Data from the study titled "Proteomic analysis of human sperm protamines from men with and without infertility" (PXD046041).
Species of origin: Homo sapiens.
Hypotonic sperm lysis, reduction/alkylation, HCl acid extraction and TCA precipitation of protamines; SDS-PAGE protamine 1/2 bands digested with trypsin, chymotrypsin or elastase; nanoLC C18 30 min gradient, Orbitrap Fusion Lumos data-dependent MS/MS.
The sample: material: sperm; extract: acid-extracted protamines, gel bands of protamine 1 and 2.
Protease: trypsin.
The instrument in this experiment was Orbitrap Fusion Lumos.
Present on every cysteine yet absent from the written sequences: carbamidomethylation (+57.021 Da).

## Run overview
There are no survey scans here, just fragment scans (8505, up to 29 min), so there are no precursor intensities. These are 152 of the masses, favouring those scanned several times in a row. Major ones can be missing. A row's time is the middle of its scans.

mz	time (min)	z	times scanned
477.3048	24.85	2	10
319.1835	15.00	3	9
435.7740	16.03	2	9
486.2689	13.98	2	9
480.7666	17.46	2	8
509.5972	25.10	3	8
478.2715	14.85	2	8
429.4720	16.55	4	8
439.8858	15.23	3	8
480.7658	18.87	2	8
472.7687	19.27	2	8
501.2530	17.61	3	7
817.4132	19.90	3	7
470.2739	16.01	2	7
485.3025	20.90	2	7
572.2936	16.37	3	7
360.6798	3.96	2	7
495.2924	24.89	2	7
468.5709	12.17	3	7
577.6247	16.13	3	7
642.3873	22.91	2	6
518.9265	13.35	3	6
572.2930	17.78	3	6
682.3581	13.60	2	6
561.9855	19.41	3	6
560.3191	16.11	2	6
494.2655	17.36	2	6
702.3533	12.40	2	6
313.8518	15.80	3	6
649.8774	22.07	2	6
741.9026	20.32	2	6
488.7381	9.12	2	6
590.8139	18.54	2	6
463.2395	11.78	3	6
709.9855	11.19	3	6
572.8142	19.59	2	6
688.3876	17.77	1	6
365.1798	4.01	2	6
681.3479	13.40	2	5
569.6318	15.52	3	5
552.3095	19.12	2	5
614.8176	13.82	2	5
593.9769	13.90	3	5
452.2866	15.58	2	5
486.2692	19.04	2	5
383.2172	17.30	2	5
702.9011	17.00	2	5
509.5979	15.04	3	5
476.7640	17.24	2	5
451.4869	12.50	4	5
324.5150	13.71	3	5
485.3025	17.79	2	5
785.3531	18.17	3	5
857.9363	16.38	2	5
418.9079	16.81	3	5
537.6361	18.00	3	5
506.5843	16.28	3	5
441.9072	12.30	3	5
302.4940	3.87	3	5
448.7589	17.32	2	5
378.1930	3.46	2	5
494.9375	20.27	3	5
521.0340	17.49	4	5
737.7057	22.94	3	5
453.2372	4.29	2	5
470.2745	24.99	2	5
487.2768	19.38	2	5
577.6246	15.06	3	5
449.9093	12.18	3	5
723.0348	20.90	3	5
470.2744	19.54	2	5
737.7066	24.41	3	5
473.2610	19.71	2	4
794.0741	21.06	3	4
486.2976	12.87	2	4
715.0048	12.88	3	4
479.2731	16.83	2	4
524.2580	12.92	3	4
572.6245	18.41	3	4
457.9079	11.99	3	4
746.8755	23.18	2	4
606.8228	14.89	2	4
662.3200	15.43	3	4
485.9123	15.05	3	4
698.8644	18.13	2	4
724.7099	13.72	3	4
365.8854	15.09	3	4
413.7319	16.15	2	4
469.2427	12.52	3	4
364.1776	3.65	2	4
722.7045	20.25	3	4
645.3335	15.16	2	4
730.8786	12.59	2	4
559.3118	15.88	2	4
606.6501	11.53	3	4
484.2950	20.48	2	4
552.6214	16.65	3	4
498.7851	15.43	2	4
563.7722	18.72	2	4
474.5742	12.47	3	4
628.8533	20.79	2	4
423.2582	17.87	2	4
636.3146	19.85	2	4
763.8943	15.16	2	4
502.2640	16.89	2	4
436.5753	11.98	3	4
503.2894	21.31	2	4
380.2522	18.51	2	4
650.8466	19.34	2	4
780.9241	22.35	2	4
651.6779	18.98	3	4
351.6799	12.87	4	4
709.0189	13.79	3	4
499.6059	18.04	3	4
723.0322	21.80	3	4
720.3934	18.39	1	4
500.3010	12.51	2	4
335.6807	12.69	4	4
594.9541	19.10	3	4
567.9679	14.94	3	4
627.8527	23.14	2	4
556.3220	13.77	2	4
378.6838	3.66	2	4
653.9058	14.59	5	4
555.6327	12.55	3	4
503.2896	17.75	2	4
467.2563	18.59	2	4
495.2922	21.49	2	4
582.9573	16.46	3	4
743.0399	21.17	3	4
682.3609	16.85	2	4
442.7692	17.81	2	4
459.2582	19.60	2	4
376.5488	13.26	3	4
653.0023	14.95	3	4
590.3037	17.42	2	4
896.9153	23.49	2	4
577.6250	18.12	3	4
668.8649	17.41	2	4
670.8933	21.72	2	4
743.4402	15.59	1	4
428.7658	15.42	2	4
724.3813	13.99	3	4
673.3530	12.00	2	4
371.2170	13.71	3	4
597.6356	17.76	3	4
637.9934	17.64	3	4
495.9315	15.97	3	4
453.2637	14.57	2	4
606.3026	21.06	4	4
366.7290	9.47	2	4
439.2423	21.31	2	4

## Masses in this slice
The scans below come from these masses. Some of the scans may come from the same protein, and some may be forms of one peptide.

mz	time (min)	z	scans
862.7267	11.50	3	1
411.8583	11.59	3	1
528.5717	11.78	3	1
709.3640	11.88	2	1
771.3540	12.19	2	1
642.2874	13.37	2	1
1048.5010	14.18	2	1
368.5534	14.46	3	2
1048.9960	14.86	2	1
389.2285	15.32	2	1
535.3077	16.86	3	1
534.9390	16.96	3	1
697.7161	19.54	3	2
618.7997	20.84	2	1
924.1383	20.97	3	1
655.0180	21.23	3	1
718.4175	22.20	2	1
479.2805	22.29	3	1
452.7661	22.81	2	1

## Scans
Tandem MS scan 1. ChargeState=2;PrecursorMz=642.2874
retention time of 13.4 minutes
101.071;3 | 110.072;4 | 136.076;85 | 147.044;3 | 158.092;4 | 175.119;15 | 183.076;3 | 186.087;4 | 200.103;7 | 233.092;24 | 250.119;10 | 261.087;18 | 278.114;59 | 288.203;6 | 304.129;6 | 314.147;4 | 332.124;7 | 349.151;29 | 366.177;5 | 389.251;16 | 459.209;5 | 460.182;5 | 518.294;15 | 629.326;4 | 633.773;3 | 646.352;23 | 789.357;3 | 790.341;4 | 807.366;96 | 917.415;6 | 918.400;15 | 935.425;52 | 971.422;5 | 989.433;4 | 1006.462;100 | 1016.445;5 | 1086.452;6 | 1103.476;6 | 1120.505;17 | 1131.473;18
First choice: unassigned

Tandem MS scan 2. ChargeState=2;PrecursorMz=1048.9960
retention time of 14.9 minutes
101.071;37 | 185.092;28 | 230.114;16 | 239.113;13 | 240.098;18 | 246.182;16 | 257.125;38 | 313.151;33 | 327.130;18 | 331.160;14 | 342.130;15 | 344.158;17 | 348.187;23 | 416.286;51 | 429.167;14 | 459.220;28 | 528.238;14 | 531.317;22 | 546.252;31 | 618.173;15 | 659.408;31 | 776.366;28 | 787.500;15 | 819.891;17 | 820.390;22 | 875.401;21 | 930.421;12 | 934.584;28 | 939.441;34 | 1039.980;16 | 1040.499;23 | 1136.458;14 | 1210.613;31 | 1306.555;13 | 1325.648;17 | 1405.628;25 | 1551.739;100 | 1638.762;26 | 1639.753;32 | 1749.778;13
First choice: unknown

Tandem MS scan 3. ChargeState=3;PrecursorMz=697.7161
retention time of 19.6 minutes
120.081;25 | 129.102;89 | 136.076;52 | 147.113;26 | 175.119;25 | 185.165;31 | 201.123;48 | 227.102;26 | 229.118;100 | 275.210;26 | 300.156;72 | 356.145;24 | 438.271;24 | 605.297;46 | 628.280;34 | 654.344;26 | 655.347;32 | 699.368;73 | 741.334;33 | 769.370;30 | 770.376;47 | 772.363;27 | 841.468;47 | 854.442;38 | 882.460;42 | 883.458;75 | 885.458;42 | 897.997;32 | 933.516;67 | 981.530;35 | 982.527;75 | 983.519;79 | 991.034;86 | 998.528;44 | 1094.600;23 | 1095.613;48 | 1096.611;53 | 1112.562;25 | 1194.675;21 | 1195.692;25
First choice: IDALNENKVLVLDTDYKK (99%)
Matched peaks: y1-H2O 129.102 | Imm-Y 136.076 | y1 147.113 | a2 201.123 | b2 229.118 | y2 275.210 | b3 300.156 | y3 438.271 | y5 654.344 | y6 769.370 | b7 770.376 | y7 882.460 | y8 981.530 | y9 1094.600

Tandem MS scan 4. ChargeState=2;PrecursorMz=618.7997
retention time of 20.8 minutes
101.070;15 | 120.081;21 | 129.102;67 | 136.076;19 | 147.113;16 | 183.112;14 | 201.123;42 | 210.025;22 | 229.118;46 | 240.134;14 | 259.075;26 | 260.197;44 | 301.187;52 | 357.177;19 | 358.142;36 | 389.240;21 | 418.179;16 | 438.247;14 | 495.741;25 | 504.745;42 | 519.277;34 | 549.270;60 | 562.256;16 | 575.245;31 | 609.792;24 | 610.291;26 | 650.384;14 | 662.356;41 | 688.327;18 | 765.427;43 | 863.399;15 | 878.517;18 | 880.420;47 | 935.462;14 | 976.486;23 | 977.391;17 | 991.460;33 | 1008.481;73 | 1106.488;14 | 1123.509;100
First choice: LDQW(diox)LCEKL (90%)
Matched peaks: Imm-Q 101.070 | a2 201.123 | b2 229.118 | y2 260.197 | b3 357.177 | y3 389.240 | y7-H2O²⁺ 495.741 | y7²⁺ 504.745 | y4 549.270 | y8²⁺ 562.256 | b4 575.245 | parent-H2O²⁺ 609.792 | parent-NH3²⁺ 610.291 | y5 662.356 | b5 688.327 | y6-NH3 863.399 | y6 880.420 | y7-NH3 991.460 | y7 1008.481 | y8-NH3 1106.488 | y8 1123.509

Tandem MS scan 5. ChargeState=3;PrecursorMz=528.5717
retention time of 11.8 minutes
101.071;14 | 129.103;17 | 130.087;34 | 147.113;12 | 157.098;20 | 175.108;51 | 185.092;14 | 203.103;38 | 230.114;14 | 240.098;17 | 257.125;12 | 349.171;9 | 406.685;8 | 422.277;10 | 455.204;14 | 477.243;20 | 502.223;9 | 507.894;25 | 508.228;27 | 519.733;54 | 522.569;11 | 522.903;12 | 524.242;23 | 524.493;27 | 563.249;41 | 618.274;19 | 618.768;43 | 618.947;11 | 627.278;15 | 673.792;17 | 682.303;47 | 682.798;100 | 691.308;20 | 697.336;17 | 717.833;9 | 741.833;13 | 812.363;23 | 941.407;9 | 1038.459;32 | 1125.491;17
First choice: TTQQSPEDCDFKK (99%)
Matched peaks: Imm-Q 101.071 | y1-H2O 129.103 | y1-NH3 130.087 | y1 147.113 | a2 175.108 | b2-H2O 185.092 | b2 203.103 | int. TQ 230.114 | int. QQ 257.125 | y5²⁺ 349.171 | y6²⁺ 406.685 | y3 422.277 | y8²⁺ 519.733 | parent-H2O³⁺ 522.569 | parent-NH3³⁺ 522.903 | y9²⁺ 563.249 | y10-H2O²⁺ 618.274 | y10-NH3²⁺ 618.768 | y10²⁺ 627.278 | y11-H2O²⁺ 682.303 | y11-NH3²⁺ 682.798 | y11²⁺ 691.308 | y5 697.336 | y12²⁺ 741.833 | y6 812.363 | y7 941.407 | y8 1038.459 | y9 1125.491

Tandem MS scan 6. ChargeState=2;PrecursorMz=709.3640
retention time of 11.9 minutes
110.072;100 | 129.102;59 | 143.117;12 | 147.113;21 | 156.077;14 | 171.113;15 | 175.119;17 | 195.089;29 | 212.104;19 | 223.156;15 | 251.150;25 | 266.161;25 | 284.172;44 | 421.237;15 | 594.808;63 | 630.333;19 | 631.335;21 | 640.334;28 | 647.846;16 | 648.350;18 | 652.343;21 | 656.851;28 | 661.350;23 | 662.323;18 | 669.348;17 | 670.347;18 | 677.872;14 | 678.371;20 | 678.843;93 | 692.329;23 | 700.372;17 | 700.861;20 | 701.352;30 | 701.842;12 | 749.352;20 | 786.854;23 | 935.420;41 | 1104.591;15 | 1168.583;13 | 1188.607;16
First choice: ASAPEQSLKETEK (80%)
Matched peaks: y1-H2O 129.102 | y1 147.113 | b3-H2O 212.104 | y10²⁺ 594.808 | y11²⁺ 630.333 | parent-NH3²⁺ 700.861 | y10 1188.607

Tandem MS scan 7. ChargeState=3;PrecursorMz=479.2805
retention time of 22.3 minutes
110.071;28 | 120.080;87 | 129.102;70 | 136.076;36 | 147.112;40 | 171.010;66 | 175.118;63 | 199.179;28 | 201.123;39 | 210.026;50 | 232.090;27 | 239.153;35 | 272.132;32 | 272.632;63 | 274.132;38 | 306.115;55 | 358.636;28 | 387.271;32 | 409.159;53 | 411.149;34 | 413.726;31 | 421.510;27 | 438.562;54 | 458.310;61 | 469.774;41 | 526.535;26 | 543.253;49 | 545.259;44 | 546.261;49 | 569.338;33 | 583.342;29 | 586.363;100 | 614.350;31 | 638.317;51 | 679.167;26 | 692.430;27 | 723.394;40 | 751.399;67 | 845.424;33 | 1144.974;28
First choice: LPPNSELVQAVLR (99%)
Matched peaks: y1 175.118 | y3 387.271 | y4 458.310 | y5-NH3 569.338 | y5 586.363 | b6 638.317 | b7 751.399

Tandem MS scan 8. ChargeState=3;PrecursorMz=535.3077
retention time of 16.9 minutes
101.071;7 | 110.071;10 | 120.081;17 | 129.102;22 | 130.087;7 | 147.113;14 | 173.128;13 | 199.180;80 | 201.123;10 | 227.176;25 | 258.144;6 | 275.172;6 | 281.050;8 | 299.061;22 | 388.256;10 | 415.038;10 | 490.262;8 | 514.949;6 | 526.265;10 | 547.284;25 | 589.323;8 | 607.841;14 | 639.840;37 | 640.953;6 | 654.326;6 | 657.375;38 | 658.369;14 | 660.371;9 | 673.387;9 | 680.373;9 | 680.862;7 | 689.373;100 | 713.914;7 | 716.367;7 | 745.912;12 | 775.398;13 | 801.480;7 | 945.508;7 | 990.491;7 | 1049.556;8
First choice: LIVTQTM(ox)KGLDIQK (99%)
Matched peaks: Imm-Q 101.071 | y1-H2O 129.102 | y1-NH3 130.087 | y1 147.113 | int. VT-CO 173.128 | a2 199.180 | int. VT 201.123 | b2 227.176 | y2-NH3 258.144 | y2 275.172 | y3 388.256 | y11-CH4SO²⁺ 607.841 | y11²⁺ 639.840 | y12-CH4SO²⁺ 657.375 | y6 673.387 | y12-H2O²⁺ 680.373 | y12-NH3²⁺ 680.862 | y12²⁺ 689.373 | y13-CH4SO²⁺ 713.914 | y13²⁺ 745.912 | y7 801.480 | y9 1049.556

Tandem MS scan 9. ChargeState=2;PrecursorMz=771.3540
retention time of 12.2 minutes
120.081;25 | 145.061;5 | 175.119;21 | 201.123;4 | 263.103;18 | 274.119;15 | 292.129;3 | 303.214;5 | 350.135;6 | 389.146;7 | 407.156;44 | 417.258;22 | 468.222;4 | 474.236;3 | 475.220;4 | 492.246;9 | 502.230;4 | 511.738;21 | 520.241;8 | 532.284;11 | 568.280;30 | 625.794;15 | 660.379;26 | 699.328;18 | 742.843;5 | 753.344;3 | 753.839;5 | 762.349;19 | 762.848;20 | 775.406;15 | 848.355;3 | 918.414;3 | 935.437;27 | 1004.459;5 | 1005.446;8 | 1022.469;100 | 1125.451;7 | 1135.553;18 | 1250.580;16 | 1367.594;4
First choice: GSFDISCDKDNKR (99%)
Matched peaks: Imm-F 120.081 | b2 145.061 | y1 175.119 | int. IS 201.123 | int. FD 263.103 | b3-H2O 274.119 | b3 292.129 | y2 303.214 | int. SFD 350.135 | b4-H2O 389.146 | b4 407.156 | y3 417.258 | y7²⁺ 468.222 | a5 492.246 | b5-H2O 502.230 | y8²⁺ 511.738 | b5 520.241 | y4 532.284 | y9²⁺ 568.280 | y10²⁺ 625.794 | y5 660.379 | y11²⁺ 699.328 | y12²⁺ 742.843 | parent-H2O²⁺ 762.349 | parent-NH3²⁺ 762.848 | y6 775.406 | y7-NH3 918.414 | y7 935.437 | y8-H2O 1004.459 | y8-NH3 1005.446 | y8 1022.469 | b10 1125.451 | y9 1135.553 | y10 1250.580 | b12 1367.594

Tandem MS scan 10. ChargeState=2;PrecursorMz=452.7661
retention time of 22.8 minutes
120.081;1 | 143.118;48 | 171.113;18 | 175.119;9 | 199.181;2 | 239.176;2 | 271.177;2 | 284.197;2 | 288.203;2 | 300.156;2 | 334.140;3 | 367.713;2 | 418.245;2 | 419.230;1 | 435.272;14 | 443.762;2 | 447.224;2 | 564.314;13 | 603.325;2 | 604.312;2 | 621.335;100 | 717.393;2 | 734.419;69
First choice: GLLGEFLR (99%)
Matched peaks: Imm-F 120.081 | a2 143.118 | b2 171.113 | y1 175.119 | y2-NH3 271.177 | b3 284.197 | y2 288.203 | int. LGE 300.156 | int. GEF 334.140 | y6²⁺ 367.713 | y3-NH3 418.245 | y3 435.272 | parent-H2O²⁺ 443.762 | int. LGEF 447.224 | y4 564.314 | y5-H2O 603.325 | y5-NH3 604.312 | y5 621.335 | y6-NH3 717.393 | y6 734.419

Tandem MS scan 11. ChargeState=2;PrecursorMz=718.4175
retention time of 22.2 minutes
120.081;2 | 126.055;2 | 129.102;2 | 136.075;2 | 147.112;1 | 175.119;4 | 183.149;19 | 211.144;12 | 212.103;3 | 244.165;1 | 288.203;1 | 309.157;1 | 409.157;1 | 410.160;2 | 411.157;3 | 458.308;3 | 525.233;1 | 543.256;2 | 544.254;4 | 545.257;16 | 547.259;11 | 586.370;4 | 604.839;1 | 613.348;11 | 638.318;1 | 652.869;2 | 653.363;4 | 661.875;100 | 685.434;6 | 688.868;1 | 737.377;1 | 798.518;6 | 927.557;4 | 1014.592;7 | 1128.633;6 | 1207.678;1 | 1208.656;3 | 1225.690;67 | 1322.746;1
Same neutral mass as scan 7, at another charge and at about the same time. The peaks in common include scan 7's b6, y1, y4 and y5.
First choice: LPPNSELVQAVLR (99%)
Matched peaks: y1 175.119 | a2 183.149 | b2 211.144 | int. PN 212.103 | y2 288.203 | int. PPN 309.157 | y4 458.308 | int. PPNSE 525.233 | y5 586.370 | y11-NH3²⁺ 604.839 | y11²⁺ 613.348 | b6 638.318 | y12-H2O²⁺ 652.869 | y12-NH3²⁺ 653.363 | y12²⁺ 661.875 | y6 685.434 | y7 798.518 | y8 927.557 | y9 1014.592 | y10 1128.633 | y11-H2O 1207.678 | y11-NH3 1208.656 | y11 1225.690 | y12 1322.746

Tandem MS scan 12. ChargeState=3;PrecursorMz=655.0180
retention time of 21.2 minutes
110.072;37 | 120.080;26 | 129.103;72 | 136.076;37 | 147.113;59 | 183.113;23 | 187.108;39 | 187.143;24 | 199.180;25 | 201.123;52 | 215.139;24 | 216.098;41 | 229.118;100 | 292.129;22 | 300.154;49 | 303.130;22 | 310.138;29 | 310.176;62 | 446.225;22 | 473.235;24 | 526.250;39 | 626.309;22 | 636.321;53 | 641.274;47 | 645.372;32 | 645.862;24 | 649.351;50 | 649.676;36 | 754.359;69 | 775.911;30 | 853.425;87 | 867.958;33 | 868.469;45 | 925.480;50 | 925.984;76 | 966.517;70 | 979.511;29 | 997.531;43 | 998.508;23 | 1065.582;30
Against scan 3, this peptide measures about 128.09 Da lighter. The peaks in common include scan 3's b2, b3 and y1. Moved by the same mass: that scan's y3 to 310.176 (y2 here), y5 to 526.250 (y4 here), y6 to 641.274 (y5 here), y7 to 754.359 (y6 here), y8 to 853.425 (y7 here).
First choice: IDALNENKVLVLDTDYK (99%)
Matched peaks: y1-H2O 129.103 | Imm-Y 136.076 | y1 147.113 | a2 201.123 | b2 229.118 | b3 300.154 | y2 310.176 | y4 526.250 | y5 641.274 | y6 754.359 | y13²⁺ 775.911 | y7 853.425 | y15²⁺ 867.958 | y16²⁺ 925.480 | y16²⁺ 13C 925.984 | y8 966.517 | b9-H2O 979.511 | b9 997.531 | y9 1065.582

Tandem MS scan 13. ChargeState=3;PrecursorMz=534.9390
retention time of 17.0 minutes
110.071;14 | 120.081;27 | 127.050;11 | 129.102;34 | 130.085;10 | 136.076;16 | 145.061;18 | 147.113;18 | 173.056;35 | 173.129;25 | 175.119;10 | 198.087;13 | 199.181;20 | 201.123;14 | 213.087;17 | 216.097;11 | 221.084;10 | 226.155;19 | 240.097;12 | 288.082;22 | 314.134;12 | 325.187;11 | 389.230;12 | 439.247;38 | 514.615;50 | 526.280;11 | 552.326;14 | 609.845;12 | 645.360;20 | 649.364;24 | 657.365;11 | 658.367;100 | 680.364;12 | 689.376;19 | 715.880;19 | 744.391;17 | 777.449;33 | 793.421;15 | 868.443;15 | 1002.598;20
First choice: DGDPDTPKPVSFTVK (99%)
Matched peaks: Imm-F 120.081 | y1-H2O 129.102 | y1-NH3 130.085 | a2 145.061 | y1 147.113 | b2 173.056 | int. TV-CO 173.129 | int. TV 201.123 | int. DP 213.087 | int. PK 226.155 | b3 288.082 | int. PDT 314.134 | y7²⁺ 389.230 | y12³⁺ 439.247 | y10²⁺ 552.326 | y11²⁺ 609.845 | y12-H2O²⁺ 649.364 | y12²⁺ 658.367 | y13²⁺ 715.880 | y14²⁺ 744.391 | y7 777.449 | y9 1002.598

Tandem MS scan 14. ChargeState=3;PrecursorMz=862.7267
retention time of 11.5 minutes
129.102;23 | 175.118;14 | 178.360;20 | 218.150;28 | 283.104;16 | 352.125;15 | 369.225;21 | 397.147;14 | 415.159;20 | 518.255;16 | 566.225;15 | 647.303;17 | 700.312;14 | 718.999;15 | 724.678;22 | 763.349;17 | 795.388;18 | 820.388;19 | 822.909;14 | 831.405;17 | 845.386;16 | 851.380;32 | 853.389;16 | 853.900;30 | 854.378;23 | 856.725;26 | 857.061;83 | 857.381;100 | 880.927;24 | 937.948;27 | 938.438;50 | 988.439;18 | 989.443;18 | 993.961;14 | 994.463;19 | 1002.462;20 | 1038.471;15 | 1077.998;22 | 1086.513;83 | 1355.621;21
First choice: EGNNPAENGDAKTDQAQKAEGAGDAK (90%)
Matched peaks: y1-H2O 129.102 | y2 218.150 | b3-H2O 283.104 | b4-H2O 397.147 | b4 415.159 | y6 518.255 | b6-NH3 566.225 | y7 647.303 | y8-H2O 700.312 | parent-H2O³⁺ 856.725 | parent-NH3³⁺ 857.061 | y18²⁺ 880.927 | y19²⁺ 937.948 | y20-NH3²⁺ 993.961 | y20-NH3²⁺ 13C 994.463 | y20²⁺ 1002.462 | y22-NH3²⁺ 1077.998 | y22²⁺ 1086.513

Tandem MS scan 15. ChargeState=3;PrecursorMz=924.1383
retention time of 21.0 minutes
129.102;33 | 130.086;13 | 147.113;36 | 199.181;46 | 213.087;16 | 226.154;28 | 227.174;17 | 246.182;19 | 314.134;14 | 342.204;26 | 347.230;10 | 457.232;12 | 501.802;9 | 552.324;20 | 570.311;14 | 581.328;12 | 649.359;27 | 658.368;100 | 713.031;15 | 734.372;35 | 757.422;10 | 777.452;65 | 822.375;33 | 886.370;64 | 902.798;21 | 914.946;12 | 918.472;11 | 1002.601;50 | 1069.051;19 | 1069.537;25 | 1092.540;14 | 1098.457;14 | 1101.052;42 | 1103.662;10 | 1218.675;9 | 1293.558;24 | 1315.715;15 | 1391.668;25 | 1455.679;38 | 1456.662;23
Relative to scan 13, this peptide measures about 1167.60 Da heavier. The peaks in common include that scan's y1, y7, y9, y10²⁺ and y12²⁺. Shifted by that mass: that scan's b3 to 1455.679 (b13 here).
First choice: LLDLDPRPTM(ox)DGDPDTPKPVSFTVK (99%)
Matched peaks: y1-H2O 129.102 | y1-NH3 130.086 | y1 147.113 | a2 199.181 | int. DP 213.087 | int. PK 226.154 | b2 227.174 | y2 246.182 | int. PDT 314.134 | b3 342.204 | y3 347.230 | int. LDLD 457.232 | y9²⁺ 501.802 | y10²⁺ 552.324 | b5 570.311 | y5 581.328 | b6-H2O 649.359 | y12²⁺ 658.368 | y7 777.452 | parent-NH3³⁺ 918.472 | y9 1002.601 | y20-CH4SO²⁺ 1069.051 | y20-NH3²⁺ 1092.540 | y20²⁺ 1101.052 | y11 1218.675 | b13 1455.679

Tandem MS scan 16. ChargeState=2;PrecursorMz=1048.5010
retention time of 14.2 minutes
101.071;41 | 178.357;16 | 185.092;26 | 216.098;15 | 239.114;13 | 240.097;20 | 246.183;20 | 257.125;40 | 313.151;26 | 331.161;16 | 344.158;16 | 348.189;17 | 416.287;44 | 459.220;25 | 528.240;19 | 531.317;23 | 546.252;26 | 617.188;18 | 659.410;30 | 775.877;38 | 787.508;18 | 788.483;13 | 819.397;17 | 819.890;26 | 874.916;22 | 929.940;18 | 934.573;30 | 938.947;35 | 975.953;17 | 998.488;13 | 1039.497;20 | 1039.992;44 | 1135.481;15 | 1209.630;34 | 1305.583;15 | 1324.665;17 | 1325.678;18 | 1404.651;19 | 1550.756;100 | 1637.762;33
Relative to scan 5, this peptide measures about 512.29 Da heavier. Shifted by that mass: scan 5's y1 to 659.410 (y6 here), y3 to 934.573 (y8 here), y5 to 1209.630 (y10 here), y6 to 1324.665 (y11 here), y8 to 1550.756 (y13 here).
First choice: TTQQSPEDCDFKKDGLVK (99%)
Matched peaks: Imm-Q 101.071 | b2-H2O 185.092 | int. QS 216.098 | y2 246.183 | int. QQ 257.125 | b3-H2O 313.151 | b3 331.161 | int. QQS 344.158 | y4 416.287 | b4 459.220 | b5-H2O 528.240 | y5 531.317 | b5 546.252 | int. PEDCD 617.188 | y6 659.410 | y13²⁺ 775.877 | y7 787.508 | y14²⁺ 819.397 | y15-NH3²⁺ 874.916 | y8 934.573 | y16-NH3²⁺ 938.947 | parent-H2O²⁺ 1039.497 | parent-NH3²⁺ 1039.992 | y10 1209.630 | y11 1324.665 | y11 13C 1325.678 | y13 1550.756

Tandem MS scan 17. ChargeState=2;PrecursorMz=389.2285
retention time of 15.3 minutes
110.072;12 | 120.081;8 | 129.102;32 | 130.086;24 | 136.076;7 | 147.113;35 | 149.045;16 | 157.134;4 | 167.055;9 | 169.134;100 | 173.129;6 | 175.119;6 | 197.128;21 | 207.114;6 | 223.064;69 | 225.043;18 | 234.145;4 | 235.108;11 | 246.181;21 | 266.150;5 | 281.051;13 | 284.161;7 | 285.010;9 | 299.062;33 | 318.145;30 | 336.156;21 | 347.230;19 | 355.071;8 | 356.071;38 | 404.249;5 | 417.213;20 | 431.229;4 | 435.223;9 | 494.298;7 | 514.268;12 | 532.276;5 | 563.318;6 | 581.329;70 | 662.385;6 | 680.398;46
Compared with scan 15, this peptide measures about 1992.95 Da lighter. The peaks in common include scan 15's y1, y2, y3 and y5.
First choice: PVSFTVK (99%)
Matched peaks: Imm-F 120.081 | y1-H2O 129.102 | y1-NH3 130.086 | y1 147.113 | a2 169.134 | b2 197.128 | int. SF-CO 207.114 | int. SF 235.108 | y2 246.181 | b3-H2O 266.150 | b3 284.161 | int. SFT-H2O 318.145 | int. SFT 336.156 | y3 347.230 | b4 431.229 | int. VSFT 435.223 | y4 494.298 | b5-H2O 514.268 | b5 532.276 | y5-H2O 563.318 | y5 581.329 | y6-H2O 662.385 | y6 680.398

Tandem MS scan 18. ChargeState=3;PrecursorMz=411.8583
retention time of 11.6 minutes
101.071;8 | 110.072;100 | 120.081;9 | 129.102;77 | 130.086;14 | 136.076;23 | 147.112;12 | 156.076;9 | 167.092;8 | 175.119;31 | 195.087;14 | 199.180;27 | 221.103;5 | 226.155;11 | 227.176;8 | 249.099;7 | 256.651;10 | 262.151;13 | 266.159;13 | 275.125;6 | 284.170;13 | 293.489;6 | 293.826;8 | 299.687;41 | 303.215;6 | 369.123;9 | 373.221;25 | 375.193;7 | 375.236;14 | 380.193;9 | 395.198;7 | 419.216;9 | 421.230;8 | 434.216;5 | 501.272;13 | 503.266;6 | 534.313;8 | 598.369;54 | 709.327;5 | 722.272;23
First choice: DRDYGDHLSR (90%)
Matched peaks: Imm-H 110.072 | Imm-Y 136.076 | y1 175.119 | y4²⁺ 256.651 | y2 262.151 | y3 375.236 | b6 722.272

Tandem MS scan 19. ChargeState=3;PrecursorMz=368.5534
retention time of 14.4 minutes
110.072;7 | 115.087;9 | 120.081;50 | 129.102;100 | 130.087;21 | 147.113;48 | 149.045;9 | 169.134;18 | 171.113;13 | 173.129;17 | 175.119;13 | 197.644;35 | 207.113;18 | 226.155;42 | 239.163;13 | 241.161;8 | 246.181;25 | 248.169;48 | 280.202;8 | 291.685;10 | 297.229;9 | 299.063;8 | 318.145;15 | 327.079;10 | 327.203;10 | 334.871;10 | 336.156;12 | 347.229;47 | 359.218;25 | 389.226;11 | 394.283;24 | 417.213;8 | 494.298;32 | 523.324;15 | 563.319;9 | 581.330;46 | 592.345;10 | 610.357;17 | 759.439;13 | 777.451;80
Against scan 17, the neutral mass is about 326.20 Da heavier. The peaks in common include that scan's y1, y2, y3, y4 and y5. Moved by the same mass: that scan's b2 to 523.324 (b5 here), b3 to 610.357 (b6 here).
First choice: TPKPVSFTVK (99%)
Matched peaks: Imm-F 120.081 | y1-H2O 129.102 | y1-NH3 130.087 | y1 147.113 | a2 171.113 | int. PK 226.155 | y2 246.181 | int. SFT-H2O 318.145 | b3 327.203 | y9³⁺ 334.871 | int. SFT 336.156 | y3 347.229 | y7²⁺ 389.226 | y4 494.298 | b5 523.324 | y5-H2O 563.319 | y5 581.330 | b6-H2O 592.345 | b6 610.357 | y7-H2O 759.439 | y7 777.451

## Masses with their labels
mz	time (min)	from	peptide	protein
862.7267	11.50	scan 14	EGNNPAENGDAKTDQAQKAEGAGDAK	HMGN2
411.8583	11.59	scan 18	DRDYGDHLSR	RBMXL2
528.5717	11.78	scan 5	TTQQSPEDCDFKK	CAMP
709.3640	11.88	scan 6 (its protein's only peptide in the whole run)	ASAPEQSLKETEK (uncertain)	SPANXN4, if the peptide is right (rests on one peptide)
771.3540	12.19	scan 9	GSFDISCDKDNKR	CAMP
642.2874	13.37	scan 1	unassigned	-
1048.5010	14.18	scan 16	TTQQSPEDCDFKKDGLVK	CAMP
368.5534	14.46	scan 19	TPKPVSFTVK	CAMP
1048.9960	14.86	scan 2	unassigned	-
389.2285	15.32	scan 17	PVSFTVK	CAMP
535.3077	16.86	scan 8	LIVTQTM(ox)KGLDIQK	LGB of Bos taurus, a contaminant
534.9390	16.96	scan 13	DGDPDTPKPVSFTVK	CAMP
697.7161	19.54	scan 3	IDALNENKVLVLDTDYKK	LGB of Bos taurus, a contaminant
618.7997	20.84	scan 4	LDQW(diox)LCEKL	LALBA of Bos taurus, a contaminant
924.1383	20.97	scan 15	LLDLDPRPTM(ox)DGDPDTPKPVSFTVK	CAMP
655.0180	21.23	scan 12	IDALNENKVLVLDTDYK	LGB of Bos taurus, a contaminant
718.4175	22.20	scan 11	LPPNSELVQAVLR	LEFTY1 (or a close relative)
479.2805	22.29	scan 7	LPPNSELVQAVLR	LEFTY1 (or a close relative)
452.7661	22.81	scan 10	GLLGEFLR	PGC

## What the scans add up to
- Scans 3, 8 and 12: 3 peptides of Beta-lactoglobulin (LGB, P02754, Bos taurus), a common contaminant. These scans cover residues 17-30 and 100-117 of its 178 residues.
- Scans 5, 9, 13, 15, 16, 17 and 19: 7 peptides of Cathelicidin antimicrobial peptide (CAMP, P49913). These scans cover residues 58-82, 89-106 and 119-131 of its 170 residues.